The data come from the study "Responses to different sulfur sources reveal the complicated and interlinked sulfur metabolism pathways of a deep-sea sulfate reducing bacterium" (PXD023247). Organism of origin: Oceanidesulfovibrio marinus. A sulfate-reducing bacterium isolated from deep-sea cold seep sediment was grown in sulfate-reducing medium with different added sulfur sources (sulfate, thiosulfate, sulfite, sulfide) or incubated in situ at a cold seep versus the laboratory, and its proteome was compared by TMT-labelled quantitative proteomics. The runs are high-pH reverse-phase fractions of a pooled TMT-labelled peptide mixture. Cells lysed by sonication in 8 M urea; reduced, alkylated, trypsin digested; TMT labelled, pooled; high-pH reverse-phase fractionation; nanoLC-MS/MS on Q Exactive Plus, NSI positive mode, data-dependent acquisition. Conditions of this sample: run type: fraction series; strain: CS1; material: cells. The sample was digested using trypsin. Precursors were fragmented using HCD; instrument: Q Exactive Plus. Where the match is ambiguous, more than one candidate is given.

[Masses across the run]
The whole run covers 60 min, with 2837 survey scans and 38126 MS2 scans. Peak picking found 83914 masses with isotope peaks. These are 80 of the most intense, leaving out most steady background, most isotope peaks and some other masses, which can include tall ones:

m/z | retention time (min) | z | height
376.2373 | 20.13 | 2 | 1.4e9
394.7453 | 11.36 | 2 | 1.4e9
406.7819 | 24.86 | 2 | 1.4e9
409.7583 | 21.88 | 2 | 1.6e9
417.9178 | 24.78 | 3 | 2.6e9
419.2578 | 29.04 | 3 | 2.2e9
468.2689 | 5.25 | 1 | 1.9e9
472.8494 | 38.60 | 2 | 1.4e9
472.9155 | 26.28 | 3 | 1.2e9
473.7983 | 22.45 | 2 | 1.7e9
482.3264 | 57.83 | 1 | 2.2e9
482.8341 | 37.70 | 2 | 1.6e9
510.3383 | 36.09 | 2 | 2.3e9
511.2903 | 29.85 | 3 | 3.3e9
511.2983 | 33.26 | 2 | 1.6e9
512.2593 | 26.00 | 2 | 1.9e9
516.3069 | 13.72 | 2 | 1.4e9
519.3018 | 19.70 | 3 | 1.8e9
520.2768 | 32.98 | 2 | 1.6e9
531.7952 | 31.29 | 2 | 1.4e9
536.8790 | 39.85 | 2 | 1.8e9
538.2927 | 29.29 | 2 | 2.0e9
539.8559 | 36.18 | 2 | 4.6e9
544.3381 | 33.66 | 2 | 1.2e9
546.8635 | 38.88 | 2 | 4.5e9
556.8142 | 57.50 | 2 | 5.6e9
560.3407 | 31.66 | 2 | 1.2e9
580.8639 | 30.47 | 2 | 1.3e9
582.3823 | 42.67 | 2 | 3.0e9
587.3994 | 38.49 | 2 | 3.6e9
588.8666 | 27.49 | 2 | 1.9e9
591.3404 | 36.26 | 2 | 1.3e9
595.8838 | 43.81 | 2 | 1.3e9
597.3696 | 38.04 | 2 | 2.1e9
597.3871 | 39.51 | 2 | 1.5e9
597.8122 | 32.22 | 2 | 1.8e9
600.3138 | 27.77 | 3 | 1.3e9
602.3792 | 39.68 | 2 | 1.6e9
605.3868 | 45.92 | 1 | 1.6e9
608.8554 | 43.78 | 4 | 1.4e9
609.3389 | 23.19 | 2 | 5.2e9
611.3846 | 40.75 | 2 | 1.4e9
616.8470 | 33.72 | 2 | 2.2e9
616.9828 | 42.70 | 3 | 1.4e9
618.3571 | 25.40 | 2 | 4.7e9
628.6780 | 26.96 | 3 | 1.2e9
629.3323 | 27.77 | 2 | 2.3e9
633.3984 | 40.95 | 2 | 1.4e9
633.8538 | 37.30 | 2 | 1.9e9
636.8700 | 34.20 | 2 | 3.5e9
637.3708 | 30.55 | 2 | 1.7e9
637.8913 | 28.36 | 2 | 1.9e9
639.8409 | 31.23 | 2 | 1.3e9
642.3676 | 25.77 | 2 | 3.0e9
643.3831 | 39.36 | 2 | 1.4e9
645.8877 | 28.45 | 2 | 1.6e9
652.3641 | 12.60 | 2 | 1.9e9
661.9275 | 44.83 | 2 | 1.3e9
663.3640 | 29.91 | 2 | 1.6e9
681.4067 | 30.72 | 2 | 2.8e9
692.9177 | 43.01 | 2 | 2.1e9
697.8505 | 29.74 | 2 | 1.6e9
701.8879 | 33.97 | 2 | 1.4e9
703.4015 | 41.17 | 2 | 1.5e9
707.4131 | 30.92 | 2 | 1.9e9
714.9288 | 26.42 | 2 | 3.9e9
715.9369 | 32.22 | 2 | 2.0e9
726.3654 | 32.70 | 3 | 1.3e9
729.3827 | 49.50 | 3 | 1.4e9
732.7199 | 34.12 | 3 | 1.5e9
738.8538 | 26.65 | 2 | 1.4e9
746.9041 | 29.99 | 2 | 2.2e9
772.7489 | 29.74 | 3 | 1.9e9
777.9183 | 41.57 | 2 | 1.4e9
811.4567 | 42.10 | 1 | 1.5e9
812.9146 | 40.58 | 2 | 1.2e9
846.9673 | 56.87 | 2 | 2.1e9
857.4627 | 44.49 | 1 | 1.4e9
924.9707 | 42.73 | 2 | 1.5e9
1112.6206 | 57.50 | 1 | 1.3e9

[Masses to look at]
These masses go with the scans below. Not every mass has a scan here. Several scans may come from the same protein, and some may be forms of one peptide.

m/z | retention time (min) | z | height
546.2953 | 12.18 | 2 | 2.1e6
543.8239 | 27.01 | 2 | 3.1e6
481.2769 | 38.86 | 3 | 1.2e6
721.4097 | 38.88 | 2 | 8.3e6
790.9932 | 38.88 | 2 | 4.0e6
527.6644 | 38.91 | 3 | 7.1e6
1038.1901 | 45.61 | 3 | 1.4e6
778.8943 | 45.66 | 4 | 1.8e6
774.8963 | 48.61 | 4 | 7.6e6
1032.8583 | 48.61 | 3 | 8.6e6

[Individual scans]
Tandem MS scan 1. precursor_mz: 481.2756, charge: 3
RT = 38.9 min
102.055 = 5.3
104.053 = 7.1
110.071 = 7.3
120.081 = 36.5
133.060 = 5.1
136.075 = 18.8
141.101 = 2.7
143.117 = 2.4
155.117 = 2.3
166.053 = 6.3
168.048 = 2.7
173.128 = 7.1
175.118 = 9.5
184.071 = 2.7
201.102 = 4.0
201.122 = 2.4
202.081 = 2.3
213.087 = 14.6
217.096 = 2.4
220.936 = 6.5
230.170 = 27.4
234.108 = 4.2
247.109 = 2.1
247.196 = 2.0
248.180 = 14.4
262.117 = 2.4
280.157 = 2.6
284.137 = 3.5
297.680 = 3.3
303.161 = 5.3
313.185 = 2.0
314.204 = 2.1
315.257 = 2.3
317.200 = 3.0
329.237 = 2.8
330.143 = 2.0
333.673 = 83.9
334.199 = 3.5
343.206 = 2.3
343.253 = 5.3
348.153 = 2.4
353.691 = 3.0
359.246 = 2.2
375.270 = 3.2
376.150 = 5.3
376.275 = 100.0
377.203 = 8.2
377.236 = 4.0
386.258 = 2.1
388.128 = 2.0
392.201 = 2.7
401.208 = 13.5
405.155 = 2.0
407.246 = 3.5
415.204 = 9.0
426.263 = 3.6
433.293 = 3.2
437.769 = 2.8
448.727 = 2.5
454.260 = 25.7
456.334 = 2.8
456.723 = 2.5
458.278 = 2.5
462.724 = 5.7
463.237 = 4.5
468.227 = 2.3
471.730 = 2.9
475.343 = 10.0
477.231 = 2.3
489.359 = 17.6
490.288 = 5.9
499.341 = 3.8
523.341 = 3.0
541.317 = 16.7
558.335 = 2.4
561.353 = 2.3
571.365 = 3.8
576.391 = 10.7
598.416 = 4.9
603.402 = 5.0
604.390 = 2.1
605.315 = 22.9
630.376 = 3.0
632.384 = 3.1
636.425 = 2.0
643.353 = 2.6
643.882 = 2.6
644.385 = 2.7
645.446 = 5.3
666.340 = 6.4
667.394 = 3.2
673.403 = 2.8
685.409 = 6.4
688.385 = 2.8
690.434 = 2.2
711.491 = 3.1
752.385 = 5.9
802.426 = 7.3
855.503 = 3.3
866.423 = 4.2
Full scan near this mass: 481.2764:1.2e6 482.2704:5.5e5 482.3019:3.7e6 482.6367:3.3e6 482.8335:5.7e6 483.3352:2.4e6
Putative IDs:
#1 [TMT6plex]-M[Oxidation]LDFNSIK[TMT6plex] | 99%
Protein: CoA-binding protein (E8L03_02310, A0ABX6NB63)
Fragment matches:
376.275  y1 +K[TMT6plex]
489.359  y2 +I
576.391  y3 +S
690.434  y4 +N
377.203  b1 +[TMT6plex]-M[Oxidation]
490.288  b2 +L
605.315  b3 +D
752.385  b4 +F
866.423  b5 +N
359.246  y1-NH3
673.403  y4-NH3
541.317  b3-CH4SO
688.385  b4-CH4SO
802.426  b5-CH4SO
104.053  imm(M)
120.081  imm(F)
230.170  intact tag

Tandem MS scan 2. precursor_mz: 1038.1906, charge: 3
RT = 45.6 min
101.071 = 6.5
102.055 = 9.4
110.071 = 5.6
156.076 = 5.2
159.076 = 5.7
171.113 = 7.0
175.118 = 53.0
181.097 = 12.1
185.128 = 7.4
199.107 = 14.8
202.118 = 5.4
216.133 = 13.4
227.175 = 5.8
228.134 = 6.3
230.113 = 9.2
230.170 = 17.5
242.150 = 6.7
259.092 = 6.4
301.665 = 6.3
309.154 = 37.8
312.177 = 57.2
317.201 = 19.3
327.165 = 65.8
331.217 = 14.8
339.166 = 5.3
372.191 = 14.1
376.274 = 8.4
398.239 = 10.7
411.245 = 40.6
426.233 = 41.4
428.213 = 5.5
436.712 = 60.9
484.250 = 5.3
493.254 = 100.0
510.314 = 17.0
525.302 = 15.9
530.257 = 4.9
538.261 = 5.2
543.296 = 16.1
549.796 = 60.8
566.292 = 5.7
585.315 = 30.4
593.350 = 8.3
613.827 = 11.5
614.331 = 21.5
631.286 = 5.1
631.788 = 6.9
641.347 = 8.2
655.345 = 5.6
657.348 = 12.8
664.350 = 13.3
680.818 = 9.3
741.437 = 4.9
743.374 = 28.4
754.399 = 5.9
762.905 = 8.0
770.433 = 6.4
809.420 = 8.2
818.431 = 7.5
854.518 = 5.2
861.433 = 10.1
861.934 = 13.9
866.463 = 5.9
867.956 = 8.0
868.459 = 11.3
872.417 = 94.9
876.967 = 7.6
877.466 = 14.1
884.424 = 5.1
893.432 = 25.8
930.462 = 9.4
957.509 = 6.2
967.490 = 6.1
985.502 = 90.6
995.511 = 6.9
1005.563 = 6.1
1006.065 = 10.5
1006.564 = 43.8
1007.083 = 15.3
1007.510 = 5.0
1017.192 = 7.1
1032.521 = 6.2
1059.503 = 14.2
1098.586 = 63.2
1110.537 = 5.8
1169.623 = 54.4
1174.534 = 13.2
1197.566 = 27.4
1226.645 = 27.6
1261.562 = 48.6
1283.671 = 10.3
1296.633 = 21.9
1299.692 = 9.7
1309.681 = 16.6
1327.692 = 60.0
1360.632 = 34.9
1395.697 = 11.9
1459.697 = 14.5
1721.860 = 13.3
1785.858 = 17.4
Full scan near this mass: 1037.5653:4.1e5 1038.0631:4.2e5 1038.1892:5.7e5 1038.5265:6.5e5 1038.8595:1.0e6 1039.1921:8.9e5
Putative IDs:
#1 [TMT6plex]-SPEAEELLAGTPTQVVSDEC[Carbamidomethyl]LM[Oxidation]VVHR | 99%
Protein: CoA-binding protein (E8L03_02310, A0ABX6NB63)
Fragment matches:
175.118  y1 +R
312.177  y2 +H
411.245  y3 +V
510.314  y4 +V
657.348  y5 +M[Oxidation]
770.433  y6 +L
930.462  y7 +C[Carbamidomethyl]
1059.503  y8 +E
530.257  y8++
1174.534  y9 +D
1261.562  y10 +S
631.286  y10++
1360.632  y11 +V
680.818  y11++
1459.697  y12 +V
1785.858  y15 +PTQ
893.432  y15++
317.201  b1 +[TMT6plex]-S
543.296  b3 +PE
614.331  b4 +A
743.374  b5 +E
872.417  b6 +E
985.502  b7 +L
1098.586  b8 +L
1169.623  b9 +A
1226.645  b10 +G
1327.692  b11 +T
593.350  y5-CH4SO
866.463  y7-CH4SO
995.511  y8-CH4SO
1110.537  y9-CH4SO
1197.566  y10-CH4SO
1296.633  y11-CH4SO
1395.697  y12-CH4SO
1721.860  y15-CH4SO
861.433  y15-CH4SO++
884.424  y15-H2O++
967.490  b7-H2O
1309.681  b11-H2O
957.509  a7
1299.692  a11
159.076  int. GT
171.113  int. TP-CO
181.097  int. TP-H2O
185.128  int. LA
199.107  int. TP
202.118  int. TQ-CO
227.175  int. LL
228.134  int. QV
230.113  int. TQ
242.150  int. LAG
259.092  int. EE
309.154  int. PTQ-H2O
327.165  int. PTQ
426.233  int. PTQV
428.213  int. TPTQ
525.302  int. PTQVV
101.071  imm(Q)
102.055  imm(E)
110.071  imm(H)
230.170  intact tag
631.788  y10++ iso1
861.934  y15-CH4SO++ iso1

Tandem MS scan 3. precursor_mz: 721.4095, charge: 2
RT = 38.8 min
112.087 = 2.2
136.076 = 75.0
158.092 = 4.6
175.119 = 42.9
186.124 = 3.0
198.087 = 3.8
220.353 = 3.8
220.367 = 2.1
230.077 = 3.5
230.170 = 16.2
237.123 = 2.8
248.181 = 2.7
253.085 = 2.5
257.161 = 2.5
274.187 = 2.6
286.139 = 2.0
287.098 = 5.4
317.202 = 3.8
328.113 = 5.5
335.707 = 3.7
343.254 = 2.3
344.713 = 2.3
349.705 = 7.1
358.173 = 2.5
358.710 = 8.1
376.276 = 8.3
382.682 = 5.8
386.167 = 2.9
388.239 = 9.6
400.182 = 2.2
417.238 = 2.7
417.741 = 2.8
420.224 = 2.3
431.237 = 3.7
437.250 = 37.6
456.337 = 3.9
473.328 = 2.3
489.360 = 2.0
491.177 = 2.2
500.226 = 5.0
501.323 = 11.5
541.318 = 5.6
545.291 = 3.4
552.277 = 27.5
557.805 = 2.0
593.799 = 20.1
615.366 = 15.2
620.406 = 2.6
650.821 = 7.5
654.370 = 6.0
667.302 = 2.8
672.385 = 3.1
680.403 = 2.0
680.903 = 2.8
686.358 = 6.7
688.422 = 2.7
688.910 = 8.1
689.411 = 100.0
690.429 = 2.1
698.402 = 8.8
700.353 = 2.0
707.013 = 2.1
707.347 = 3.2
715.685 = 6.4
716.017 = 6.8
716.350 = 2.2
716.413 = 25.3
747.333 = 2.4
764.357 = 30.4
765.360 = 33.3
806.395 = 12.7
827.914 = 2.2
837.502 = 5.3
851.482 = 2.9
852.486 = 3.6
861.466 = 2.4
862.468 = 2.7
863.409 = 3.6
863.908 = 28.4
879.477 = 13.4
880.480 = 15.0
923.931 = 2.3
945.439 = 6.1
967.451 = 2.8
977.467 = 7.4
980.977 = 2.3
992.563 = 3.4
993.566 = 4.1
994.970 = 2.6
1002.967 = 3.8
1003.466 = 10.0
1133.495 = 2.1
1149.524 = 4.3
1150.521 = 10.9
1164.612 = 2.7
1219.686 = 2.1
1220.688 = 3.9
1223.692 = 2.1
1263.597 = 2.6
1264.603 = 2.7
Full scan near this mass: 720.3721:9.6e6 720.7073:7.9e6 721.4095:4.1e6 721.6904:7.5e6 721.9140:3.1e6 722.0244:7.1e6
Same neutral mass as scan 1, at another charge and at about the same time. The peaks in common include scan 1's y1, y2 and y4.
Putative IDs:
#1 [TMT6plex]-M[Oxidation]LDFNSIK[TMT6plex] | 90%
Protein: CoA-binding protein (E8L03_02310, A0ABX6NB63)
Fragment matches:
376.276  y1 +K[TMT6plex]
489.360  y2 +I
690.429  y4 +NS
837.502  y5 +F
541.318  b3-CH4SO
689.411  precursor-CH4SO++
230.170  intact tag

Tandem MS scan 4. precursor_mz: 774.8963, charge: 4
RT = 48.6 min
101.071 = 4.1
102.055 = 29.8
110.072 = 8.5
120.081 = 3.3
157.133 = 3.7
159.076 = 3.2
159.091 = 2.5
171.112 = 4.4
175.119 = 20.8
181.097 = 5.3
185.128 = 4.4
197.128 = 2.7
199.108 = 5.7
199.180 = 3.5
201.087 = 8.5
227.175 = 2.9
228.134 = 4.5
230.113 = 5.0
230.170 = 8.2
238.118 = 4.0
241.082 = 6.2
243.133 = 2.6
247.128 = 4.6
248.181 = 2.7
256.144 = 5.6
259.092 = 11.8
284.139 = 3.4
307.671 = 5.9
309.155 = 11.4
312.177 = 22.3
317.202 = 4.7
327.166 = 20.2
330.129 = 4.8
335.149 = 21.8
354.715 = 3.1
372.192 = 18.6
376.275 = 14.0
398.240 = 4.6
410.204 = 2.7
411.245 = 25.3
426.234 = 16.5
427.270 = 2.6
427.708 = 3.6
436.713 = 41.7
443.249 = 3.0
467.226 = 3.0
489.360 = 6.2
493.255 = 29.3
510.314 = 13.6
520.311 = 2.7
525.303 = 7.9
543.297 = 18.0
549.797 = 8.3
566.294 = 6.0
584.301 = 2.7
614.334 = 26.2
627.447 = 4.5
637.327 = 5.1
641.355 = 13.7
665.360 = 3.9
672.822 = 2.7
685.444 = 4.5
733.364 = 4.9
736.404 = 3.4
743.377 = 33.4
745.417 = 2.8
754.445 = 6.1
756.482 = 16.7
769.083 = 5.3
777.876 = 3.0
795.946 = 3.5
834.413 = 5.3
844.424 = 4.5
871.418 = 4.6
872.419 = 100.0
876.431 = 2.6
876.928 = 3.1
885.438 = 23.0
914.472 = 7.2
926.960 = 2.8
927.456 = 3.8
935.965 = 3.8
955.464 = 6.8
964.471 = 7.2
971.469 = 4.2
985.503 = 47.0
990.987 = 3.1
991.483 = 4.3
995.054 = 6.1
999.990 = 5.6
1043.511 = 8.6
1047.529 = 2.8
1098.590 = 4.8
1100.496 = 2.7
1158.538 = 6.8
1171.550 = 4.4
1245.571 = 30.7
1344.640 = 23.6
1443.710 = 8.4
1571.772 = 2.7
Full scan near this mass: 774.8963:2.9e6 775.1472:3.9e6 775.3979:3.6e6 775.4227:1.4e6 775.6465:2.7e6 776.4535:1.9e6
Against scan 2, the neutral mass is about 15.99 Da lighter. The peaks in common include scan 2's b5, b6, b7, b8, y1, y2, y3 and y4. Moved by the same mass: scan 2's y5 to 641.355, y6 to 754.445, y7 to 914.472, y8 to 1043.511, y9 to 1158.538.
Putative IDs:
#1 [TMT6plex]-SPEAEELLAGTPTQVVSDEC[Carbamidomethyl]LMVVHR | 99%
Protein: CoA-binding protein (E8L03_02310, A0ABX6NB63)
Fragment matches:
175.119  y1 +R
312.177  y2 +H
411.245  y3 +V
510.314  y4 +V
641.355  y5 +M
754.445  y6 +L
914.472  y7 +C[Carbamidomethyl]
1043.511  y8 +E
1158.538  y9 +D
1245.571  y10 +S
1344.640  y11 +V
672.822  y11++
1443.710  y12 +V
1571.772  y13 +Q
885.438  y15++ +PT
935.965  y16++ +T
964.471  y17++ +G
999.990  y18++ +A
927.456  y25+++
317.202  b1 +[TMT6plex]-S
543.297  b3 +PE
614.334  b4 +A
743.377  b5 +E
872.419  b6 +E
985.503  b7 +L
1098.590  b8 +L
777.876  y13-NH3++
876.431  y15-H2O++
876.928  y15-NH3++
926.960  y16-H2O++
955.464  y17-H2O++
990.987  y18-H2O++
991.483  y18-NH3++
1047.529  y19-H2O++
844.424  a6
157.133  int. LA-CO
159.076  int. GT
171.112  int. TP-CO
181.097  int. TP-H2O
185.128  int. LA
199.108  int. TP
199.180  int. LL-CO
201.087  int. EA
227.175  int. LL
228.134  int. QV
230.113  int. TQ
241.082  int. EE-H2O
243.133  int. EL
259.092  int. EE
309.155  int. PTQ-H2O
327.166  int. PTQ
330.129  int. EAE
426.234  int. PTQV
525.303  int. PTQVV
101.071  imm(Q)
102.055  imm(E)
110.072  imm(H)
230.170  intact tag

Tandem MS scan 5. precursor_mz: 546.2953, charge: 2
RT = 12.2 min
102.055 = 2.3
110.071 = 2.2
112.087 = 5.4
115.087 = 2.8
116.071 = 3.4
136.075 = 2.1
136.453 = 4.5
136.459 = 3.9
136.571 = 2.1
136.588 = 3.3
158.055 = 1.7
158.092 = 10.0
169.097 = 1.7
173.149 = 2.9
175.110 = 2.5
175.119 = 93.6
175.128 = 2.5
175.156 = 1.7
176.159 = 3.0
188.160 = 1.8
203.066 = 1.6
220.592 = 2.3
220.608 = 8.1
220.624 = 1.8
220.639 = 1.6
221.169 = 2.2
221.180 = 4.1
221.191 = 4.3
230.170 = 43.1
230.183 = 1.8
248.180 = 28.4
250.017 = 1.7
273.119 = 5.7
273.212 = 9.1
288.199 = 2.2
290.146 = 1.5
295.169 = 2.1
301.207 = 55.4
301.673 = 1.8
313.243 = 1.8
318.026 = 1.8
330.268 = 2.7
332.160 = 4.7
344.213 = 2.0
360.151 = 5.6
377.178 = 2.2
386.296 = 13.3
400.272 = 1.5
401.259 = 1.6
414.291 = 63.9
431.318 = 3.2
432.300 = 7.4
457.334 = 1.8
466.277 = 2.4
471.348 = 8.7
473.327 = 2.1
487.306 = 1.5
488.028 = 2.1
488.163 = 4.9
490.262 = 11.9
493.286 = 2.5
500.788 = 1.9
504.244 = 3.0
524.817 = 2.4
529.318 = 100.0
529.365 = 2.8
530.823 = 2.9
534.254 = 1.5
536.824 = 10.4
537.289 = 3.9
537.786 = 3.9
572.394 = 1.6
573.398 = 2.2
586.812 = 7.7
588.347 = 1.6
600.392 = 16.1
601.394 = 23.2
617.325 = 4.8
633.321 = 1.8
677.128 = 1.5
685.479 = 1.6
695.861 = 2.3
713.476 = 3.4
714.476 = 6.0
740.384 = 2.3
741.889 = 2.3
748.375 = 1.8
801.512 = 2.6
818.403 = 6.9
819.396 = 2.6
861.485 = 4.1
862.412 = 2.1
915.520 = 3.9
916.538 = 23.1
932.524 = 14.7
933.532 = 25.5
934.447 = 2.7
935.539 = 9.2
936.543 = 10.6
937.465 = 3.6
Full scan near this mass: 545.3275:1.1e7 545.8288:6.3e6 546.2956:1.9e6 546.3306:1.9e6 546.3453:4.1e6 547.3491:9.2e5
Putative IDs:
#1 [TMT6plex]-NC[Carbamidomethyl]ISNVR | 50%
#2 anything else | 50%
Protein: Ethanolamine ammonia-lyase small subunit (eutC, A0ABX6NGH5), if the peptide is right
Fragment matches:
175.119  y1 +R
588.347  y5
748.375  y6 +C[Carbamidomethyl]
344.213  b1 +[TMT6plex]-N
504.244  b2 +C[Carbamidomethyl]
617.325  b3 +I
818.403  b5 +SN
158.092  y1-NH3
537.289  precursor-H2O++
537.786  precursor-NH3++
112.087  imm(R-NH3)
230.170  intact tag

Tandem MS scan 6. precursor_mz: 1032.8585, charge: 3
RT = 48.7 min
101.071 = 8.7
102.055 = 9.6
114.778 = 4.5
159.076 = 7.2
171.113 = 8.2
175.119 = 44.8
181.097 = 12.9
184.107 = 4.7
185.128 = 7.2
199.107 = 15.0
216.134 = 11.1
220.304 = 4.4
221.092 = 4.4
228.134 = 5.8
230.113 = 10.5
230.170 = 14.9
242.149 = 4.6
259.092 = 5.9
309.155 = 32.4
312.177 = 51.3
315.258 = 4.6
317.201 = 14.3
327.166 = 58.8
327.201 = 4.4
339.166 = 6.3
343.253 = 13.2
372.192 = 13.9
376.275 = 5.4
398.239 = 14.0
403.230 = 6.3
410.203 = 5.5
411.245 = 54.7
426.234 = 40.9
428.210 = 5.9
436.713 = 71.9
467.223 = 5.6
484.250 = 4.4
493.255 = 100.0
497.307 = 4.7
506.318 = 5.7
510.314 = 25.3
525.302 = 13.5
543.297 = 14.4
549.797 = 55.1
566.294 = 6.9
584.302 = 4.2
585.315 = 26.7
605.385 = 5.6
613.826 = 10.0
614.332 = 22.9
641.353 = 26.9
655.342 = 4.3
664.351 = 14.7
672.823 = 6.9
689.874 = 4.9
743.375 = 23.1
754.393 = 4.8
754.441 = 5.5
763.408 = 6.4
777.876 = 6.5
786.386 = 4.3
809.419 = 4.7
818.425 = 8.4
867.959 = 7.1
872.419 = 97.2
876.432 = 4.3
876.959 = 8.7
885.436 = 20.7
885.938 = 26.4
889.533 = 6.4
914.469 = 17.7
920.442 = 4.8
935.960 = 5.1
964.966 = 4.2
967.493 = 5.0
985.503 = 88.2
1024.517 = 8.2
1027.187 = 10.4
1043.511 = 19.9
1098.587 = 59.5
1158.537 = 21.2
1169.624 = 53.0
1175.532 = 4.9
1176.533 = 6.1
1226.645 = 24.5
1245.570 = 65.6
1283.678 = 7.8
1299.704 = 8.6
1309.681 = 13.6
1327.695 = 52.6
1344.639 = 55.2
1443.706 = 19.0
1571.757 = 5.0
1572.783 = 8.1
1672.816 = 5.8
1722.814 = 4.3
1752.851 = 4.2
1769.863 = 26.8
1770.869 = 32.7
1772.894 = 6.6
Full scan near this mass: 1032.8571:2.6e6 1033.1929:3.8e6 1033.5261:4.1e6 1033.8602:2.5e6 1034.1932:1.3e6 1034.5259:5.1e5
The same neutral mass as scan 4, at another charge and at about the same time. Shared peaks include scan 4's y9, y10, y11, y11++, y12, y13, y15++ and y16++.
Putative IDs:
#1 [TMT6plex]-SPEAEELLAGTPTQVVSDEC[Carbamidomethyl]LMVVHR | 99%
Protein: CoA-binding protein (E8L03_02310, A0ABX6NB63)
Fragment matches:
175.119  y1 +R
312.177  y2 +H
411.245  y3 +V
510.314  y4 +V
641.353  y5 +M
754.441  y6 +L
914.469  y7 +C[Carbamidomethyl]
1043.511  y8 +E
1158.537  y9 +D
1245.570  y10 +S
1344.639  y11 +V
672.823  y11++
1443.706  y12 +V
1571.757  y13 +Q
786.386  y13++
1672.816  y14 +T
1769.863  y15 +P
885.436  y15++
935.960  y16++ +T
317.201  b1 +[TMT6plex]-S
543.297  b3 +PE
614.332  b4 +A
743.375  b5 +E
872.419  b6 +E
985.503  b7 +L
1098.587  b8 +L
1169.624  b9 +A
1226.645  b10 +G
1327.695  b11 +T
777.876  y13-NH3++
1752.851  y15-NH3
876.432  y15-H2O++
967.493  b7-H2O
1309.681  b11-H2O
1299.704  a11
1027.187  precursor-NH3+++
159.076  int. GT
171.113  int. TP-CO
181.097  int. TP-H2O
185.128  int. LA
199.107  int. TP
228.134  int. QV
230.113  int. TQ
242.149  int. LAG
259.092  int. EE
309.155  int. PTQ-H2O
327.166  int. PTQ
327.201  int. QVV
426.234  int. PTQV
525.302  int. PTQVV
101.071  imm(Q)
102.055  imm(E)
230.170  intact tag
885.938  y15++ iso1
1770.869  y15 iso1

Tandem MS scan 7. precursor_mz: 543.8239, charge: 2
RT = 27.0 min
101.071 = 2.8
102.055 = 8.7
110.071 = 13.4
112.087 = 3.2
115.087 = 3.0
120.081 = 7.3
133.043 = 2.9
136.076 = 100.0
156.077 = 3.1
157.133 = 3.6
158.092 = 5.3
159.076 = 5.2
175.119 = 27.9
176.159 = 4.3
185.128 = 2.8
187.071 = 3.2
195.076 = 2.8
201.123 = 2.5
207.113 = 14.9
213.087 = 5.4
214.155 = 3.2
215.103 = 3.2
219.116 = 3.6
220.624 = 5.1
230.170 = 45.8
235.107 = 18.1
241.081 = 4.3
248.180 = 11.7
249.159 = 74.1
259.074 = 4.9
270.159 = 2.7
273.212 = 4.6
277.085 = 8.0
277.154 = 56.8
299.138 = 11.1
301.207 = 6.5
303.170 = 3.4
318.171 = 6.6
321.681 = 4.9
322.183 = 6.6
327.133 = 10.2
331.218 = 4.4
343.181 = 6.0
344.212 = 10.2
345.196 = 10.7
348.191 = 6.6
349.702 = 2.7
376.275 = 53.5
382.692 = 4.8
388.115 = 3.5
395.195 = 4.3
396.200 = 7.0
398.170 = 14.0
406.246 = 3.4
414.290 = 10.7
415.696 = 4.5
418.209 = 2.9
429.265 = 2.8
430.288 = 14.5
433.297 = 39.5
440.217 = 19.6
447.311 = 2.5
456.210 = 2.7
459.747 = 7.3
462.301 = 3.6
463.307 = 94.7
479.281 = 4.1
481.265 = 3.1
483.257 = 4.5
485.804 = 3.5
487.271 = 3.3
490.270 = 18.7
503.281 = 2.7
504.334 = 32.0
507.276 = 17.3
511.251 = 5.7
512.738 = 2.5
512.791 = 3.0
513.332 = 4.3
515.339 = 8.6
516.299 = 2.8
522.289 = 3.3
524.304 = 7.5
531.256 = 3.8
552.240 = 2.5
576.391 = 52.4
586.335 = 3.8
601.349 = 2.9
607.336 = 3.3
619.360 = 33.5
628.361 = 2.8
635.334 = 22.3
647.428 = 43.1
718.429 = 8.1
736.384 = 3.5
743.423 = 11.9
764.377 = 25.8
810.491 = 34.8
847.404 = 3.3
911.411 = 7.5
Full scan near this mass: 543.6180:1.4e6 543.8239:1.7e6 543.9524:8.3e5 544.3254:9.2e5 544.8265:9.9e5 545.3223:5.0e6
Putative IDs:
#1 IYYAISK[TMT6plex] | 95%
Protein: Cytidine deaminase (DQK91_14575, A0A6P1ZG99)
Fragment matches:
376.275  y1 +K[TMT6plex]
463.307  y2 +S
576.391  y3 +I
647.428  y4 +A
810.491  y5 +Y
277.154  b2 +IY
440.217  b3 +Y
511.251  b4 +A
249.159  a2
483.257  a4
157.133  int. AI-CO
185.128  int. AI
201.123  int. IS
207.113  int. YA-CO
235.107  int. YA
299.138  int. YY-CO
327.133  int. YY
348.191  int. YAI
398.170  int. YYA
136.076  imm(Y)
230.170  intact tag

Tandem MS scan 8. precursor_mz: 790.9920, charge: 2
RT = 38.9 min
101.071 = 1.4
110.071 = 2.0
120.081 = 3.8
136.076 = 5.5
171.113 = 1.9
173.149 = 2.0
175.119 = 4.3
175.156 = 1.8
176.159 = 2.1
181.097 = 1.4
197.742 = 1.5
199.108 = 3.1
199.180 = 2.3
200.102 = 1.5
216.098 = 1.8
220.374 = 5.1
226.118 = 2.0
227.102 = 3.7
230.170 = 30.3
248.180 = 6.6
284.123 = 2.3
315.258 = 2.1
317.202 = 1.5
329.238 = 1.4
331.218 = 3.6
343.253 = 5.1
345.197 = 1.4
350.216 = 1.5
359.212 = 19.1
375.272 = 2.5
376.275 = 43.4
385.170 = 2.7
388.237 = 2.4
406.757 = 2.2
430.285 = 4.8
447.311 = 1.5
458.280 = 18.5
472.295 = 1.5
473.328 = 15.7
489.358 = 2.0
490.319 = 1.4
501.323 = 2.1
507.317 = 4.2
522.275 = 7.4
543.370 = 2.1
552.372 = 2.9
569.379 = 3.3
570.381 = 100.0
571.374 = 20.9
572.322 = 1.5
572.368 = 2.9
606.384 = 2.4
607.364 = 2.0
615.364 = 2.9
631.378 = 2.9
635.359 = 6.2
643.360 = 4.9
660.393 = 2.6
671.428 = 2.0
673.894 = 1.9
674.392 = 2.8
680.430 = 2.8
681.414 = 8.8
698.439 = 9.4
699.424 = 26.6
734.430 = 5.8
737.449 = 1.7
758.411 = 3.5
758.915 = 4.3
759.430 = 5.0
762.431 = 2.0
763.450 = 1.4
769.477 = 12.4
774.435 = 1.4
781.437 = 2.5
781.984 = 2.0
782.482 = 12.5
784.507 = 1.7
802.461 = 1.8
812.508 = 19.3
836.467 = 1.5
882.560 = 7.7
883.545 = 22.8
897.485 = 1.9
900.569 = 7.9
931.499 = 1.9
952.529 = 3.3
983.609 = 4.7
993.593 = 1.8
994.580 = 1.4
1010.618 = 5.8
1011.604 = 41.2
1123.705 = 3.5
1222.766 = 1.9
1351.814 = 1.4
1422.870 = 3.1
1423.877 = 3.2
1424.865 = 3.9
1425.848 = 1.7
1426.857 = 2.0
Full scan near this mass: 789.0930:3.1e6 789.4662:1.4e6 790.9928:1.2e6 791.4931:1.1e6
Putative IDs:
#1 [TMT6plex]-EVLQLAQPPK[TMT6plex] | 99%
Protein: CoA-binding protein (E8L03_02310, A0ABX6NB63)
Fragment matches:
376.275  y1 +K[TMT6plex]
473.328  y2 +P
570.381  y3 +P
698.439  y4 +Q
769.477  y5 +A
882.560  y6 +L
1010.618  y7 +Q
1123.705  y8 +L
1222.766  y9 +V
359.212  b1 +[TMT6plex]-E
458.280  b2 +V
699.424  b4 +LQ
812.508  b5 +L
883.545  b6 +A
1011.604  b7 +Q
552.372  y3-H2O
680.430  y4-H2O
681.414  b4-H2O
993.593  b7-H2O
994.580  b7-NH3
331.218  a1
430.285  a2
543.370  a3
671.428  a4
784.507  a5
983.609  a7
781.984  precursor-H2O++
782.482  precursor-NH3++
200.102  int. AQ
226.118  int. QP
101.071  imm(Q)
230.170  intact tag

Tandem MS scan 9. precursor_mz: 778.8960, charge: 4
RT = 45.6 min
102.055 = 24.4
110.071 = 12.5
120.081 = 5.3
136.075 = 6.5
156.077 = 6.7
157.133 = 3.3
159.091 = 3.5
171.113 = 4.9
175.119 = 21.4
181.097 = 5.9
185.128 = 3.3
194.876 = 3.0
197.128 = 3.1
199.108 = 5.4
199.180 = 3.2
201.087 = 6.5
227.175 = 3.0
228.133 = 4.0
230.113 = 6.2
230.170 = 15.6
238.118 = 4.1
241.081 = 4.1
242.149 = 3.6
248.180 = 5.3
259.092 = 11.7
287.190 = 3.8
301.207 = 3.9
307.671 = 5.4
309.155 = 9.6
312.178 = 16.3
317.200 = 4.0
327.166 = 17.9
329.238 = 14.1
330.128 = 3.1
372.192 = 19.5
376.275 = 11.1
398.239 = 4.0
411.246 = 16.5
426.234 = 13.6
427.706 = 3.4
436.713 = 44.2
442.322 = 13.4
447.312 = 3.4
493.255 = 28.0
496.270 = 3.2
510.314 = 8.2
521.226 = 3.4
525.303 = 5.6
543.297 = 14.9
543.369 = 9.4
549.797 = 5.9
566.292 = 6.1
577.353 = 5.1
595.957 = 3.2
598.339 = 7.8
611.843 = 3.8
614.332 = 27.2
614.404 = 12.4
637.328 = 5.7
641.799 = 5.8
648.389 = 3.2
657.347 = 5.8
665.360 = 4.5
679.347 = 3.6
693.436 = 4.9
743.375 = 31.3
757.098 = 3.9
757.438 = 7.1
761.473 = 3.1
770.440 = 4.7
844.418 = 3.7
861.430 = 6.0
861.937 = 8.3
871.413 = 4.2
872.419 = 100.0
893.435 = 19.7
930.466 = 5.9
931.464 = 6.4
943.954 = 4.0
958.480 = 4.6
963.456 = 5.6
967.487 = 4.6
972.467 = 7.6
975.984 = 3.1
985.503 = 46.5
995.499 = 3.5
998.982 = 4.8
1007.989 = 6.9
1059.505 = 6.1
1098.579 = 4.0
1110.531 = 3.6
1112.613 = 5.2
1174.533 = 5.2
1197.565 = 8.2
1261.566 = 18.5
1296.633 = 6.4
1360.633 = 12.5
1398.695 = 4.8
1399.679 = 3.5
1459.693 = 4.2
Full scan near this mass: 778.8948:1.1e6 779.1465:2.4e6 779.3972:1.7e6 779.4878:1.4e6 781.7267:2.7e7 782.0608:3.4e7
The same neutral mass as scan 2, at another charge and at about the same time. Recurring here: scan 2's y6, y7, y8, y9, y10, y11, y12 and y15++.
Putative IDs:
#1 [TMT6plex]-SPEAEELLAGTPTQVVSDEC[Carbamidomethyl]LM[Oxidation]VVHR | 99%
Protein: CoA-binding protein (E8L03_02310, A0ABX6NB63)
Fragment matches:
175.119  y1 +R
312.178  y2 +H
411.246  y3 +V
510.314  y4 +V
657.347  y5 +M[Oxidation]
770.440  y6 +L
930.466  y7 +C[Carbamidomethyl]
1059.505  y8 +E
1174.533  y9 +D
1261.566  y10 +S
1360.633  y11 +V
1459.693  y12 +V
893.435  y15++ +PTQ
595.957  y15+++
943.954  y16++ +T
972.467  y17++ +G
1007.989  y18++ +A
317.200  b1 +[TMT6plex]-S
543.297  b3 +PE
614.332  b4 +A
743.375  b5 +E
872.419  b6 +E
985.503  b7 +L
1098.579  b8 +L
1110.531  y9-CH4SO
1197.565  y10-CH4SO
1296.633  y11-CH4SO
861.430  y15-CH4SO++
963.456  y17-H2O++
975.984  y18-CH4SO++
998.982  y18-H2O++
967.487  b7-H2O
844.418  a6
157.133  int. LA-CO
171.113  int. TP-CO
181.097  int. TP-H2O
185.128  int. LA
199.108  int. TP
199.180  int. LL-CO
201.087  int. EA
227.175  int. LL
228.133  int. QV
230.113  int. TQ
241.081  int. EE-H2O
242.149  int. LAG
259.092  int. EE
309.155  int. PTQ-H2O
327.166  int. PTQ
330.128  int. EAE
426.234  int. PTQV
525.303  int. PTQVV
102.055  imm(E)
110.071  imm(H)
230.170  intact tag
861.937  y15-CH4SO++ iso1
931.464  y7 iso1

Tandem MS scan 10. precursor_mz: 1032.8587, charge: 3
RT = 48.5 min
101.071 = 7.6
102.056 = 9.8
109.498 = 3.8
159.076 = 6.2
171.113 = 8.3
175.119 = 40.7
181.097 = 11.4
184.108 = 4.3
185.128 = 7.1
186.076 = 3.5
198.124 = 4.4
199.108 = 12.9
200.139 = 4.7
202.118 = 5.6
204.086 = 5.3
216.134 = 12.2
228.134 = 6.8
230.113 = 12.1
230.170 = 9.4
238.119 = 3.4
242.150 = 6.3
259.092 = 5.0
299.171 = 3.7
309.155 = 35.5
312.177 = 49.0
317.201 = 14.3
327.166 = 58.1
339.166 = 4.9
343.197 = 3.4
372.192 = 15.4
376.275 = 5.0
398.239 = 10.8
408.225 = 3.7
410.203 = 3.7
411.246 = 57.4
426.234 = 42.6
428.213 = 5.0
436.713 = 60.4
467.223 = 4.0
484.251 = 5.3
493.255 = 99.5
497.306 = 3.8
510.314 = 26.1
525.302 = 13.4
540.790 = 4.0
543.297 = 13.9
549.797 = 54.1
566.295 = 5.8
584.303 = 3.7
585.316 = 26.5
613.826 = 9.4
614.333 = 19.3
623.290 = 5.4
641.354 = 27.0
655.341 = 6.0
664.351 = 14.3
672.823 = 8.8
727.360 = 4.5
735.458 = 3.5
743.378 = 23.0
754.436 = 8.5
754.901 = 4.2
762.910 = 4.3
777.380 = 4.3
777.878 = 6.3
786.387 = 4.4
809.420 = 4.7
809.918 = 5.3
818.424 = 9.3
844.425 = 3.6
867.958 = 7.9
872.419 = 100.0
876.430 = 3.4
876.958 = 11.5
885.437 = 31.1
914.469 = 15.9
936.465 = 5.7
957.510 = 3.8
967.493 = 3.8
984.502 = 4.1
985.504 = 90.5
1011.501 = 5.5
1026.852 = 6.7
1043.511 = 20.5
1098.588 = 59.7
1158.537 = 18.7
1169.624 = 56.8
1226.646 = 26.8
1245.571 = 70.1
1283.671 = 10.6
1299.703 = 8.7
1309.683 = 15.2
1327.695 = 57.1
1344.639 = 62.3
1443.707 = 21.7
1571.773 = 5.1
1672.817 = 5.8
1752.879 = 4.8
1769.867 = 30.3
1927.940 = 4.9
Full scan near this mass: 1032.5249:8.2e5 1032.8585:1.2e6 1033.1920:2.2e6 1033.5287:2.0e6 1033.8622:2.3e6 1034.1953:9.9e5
Same precursor as scan 6 and at about the same time. Recurring here: scan 6's y11, y11++, y12, y13, y13++, y14, y15 and y15++.
Putative IDs:
#1 [TMT6plex]-SPEAEELLAGTPTQVVSDEC[Carbamidomethyl]LMVVHR | 99%
Protein: CoA-binding protein (E8L03_02310, A0ABX6NB63)
Fragment matches:
175.119  y1 +R
312.177  y2 +H
411.246  y3 +V
510.314  y4 +V
641.354  y5 +M
754.436  y6 +L
914.469  y7 +C[Carbamidomethyl]
1043.511  y8 +E
1158.537  y9 +D
1245.571  y10 +S
623.290  y10++
1344.639  y11 +V
672.823  y11++
1443.707  y12 +V
1571.773  y13 +Q
786.387  y13++
1672.817  y14 +T
1769.867  y15 +P
885.437  y15++
1927.940  y17 +GT
317.201  b1 +[TMT6plex]-S
543.297  b3 +PE
614.333  b4 +A
743.378  b5 +E
872.419  b6 +E
985.504  b7 +L
1098.588  b8 +L
1169.624  b9 +A
1226.646  b10 +G
1327.695  b11 +T
777.380  y13-H2O++
777.878  y13-NH3++
876.430  y15-H2O++
967.493  b7-H2O
1309.683  b11-H2O
844.425  a6
957.510  a7
1299.703  a11
1026.852  precursor-H2O+++
159.076  int. GT
171.113  int. TP-CO
181.097  int. TP-H2O
185.128  int. LA
199.108  int. TP
200.139  int. QV-CO
202.118  int. TQ-CO
228.134  int. QV
230.113  int. TQ
242.150  int. LAG
259.092  int. EE
309.155  int. PTQ-H2O
327.166  int. PTQ
343.197  int. LAGT
426.234  int. PTQV
428.213  int. TPTQ
525.302  int. PTQVV
101.071  imm(Q)
102.056  imm(E)
230.170  intact tag

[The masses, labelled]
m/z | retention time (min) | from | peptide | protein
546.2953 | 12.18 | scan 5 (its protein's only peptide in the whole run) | [TMT6plex]-NC[Carbamidomethyl]ISNVR (only a guess) | eutC, if the peptide is right (rests on one peptide)
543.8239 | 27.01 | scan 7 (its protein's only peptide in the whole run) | IYYAISK[TMT6plex] | Cytidine deaminase (A0A6P1ZG99) (rests on one peptide)
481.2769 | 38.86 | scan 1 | [TMT6plex]-M[Oxidation]LDFNSIK[TMT6plex] | CoA-binding protein (A0ABX6NB63)
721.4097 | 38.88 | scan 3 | [TMT6plex]-M[Oxidation]LDFNSIK[TMT6plex] | CoA-binding protein (A0ABX6NB63)
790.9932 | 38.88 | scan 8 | [TMT6plex]-EVLQLAQPPK[TMT6plex] | CoA-binding protein (A0ABX6NB63)
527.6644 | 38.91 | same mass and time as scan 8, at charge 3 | [TMT6plex]-EVLQLAQPPK[TMT6plex] | CoA-binding protein (A0ABX6NB63)
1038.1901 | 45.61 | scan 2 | [TMT6plex]-SPEAEELLAGTPTQVVSDEC[Carbamidomethyl]LM[Oxidation]VVHR | CoA-binding protein (A0ABX6NB63)
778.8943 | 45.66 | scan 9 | [TMT6plex]-SPEAEELLAGTPTQVVSDEC[Carbamidomethyl]LM[Oxidation]VVHR | CoA-binding protein (A0ABX6NB63)
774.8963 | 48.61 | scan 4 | [TMT6plex]-SPEAEELLAGTPTQVVSDEC[Carbamidomethyl]LMVVHR | CoA-binding protein (A0ABX6NB63)
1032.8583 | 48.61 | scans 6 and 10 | [TMT6plex]-SPEAEELLAGTPTQVVSDEC[Carbamidomethyl]LMVVHR | CoA-binding protein (A0ABX6NB63)

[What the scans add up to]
- Scans 1, 2, 3, 4, 6, 8, 9 and 10: 3 peptides of CoA-binding protein (E8L03_02310, A0ABX6NB63). These scans cover residues 1-8, 88-97 and 107-132 of its 136 residues.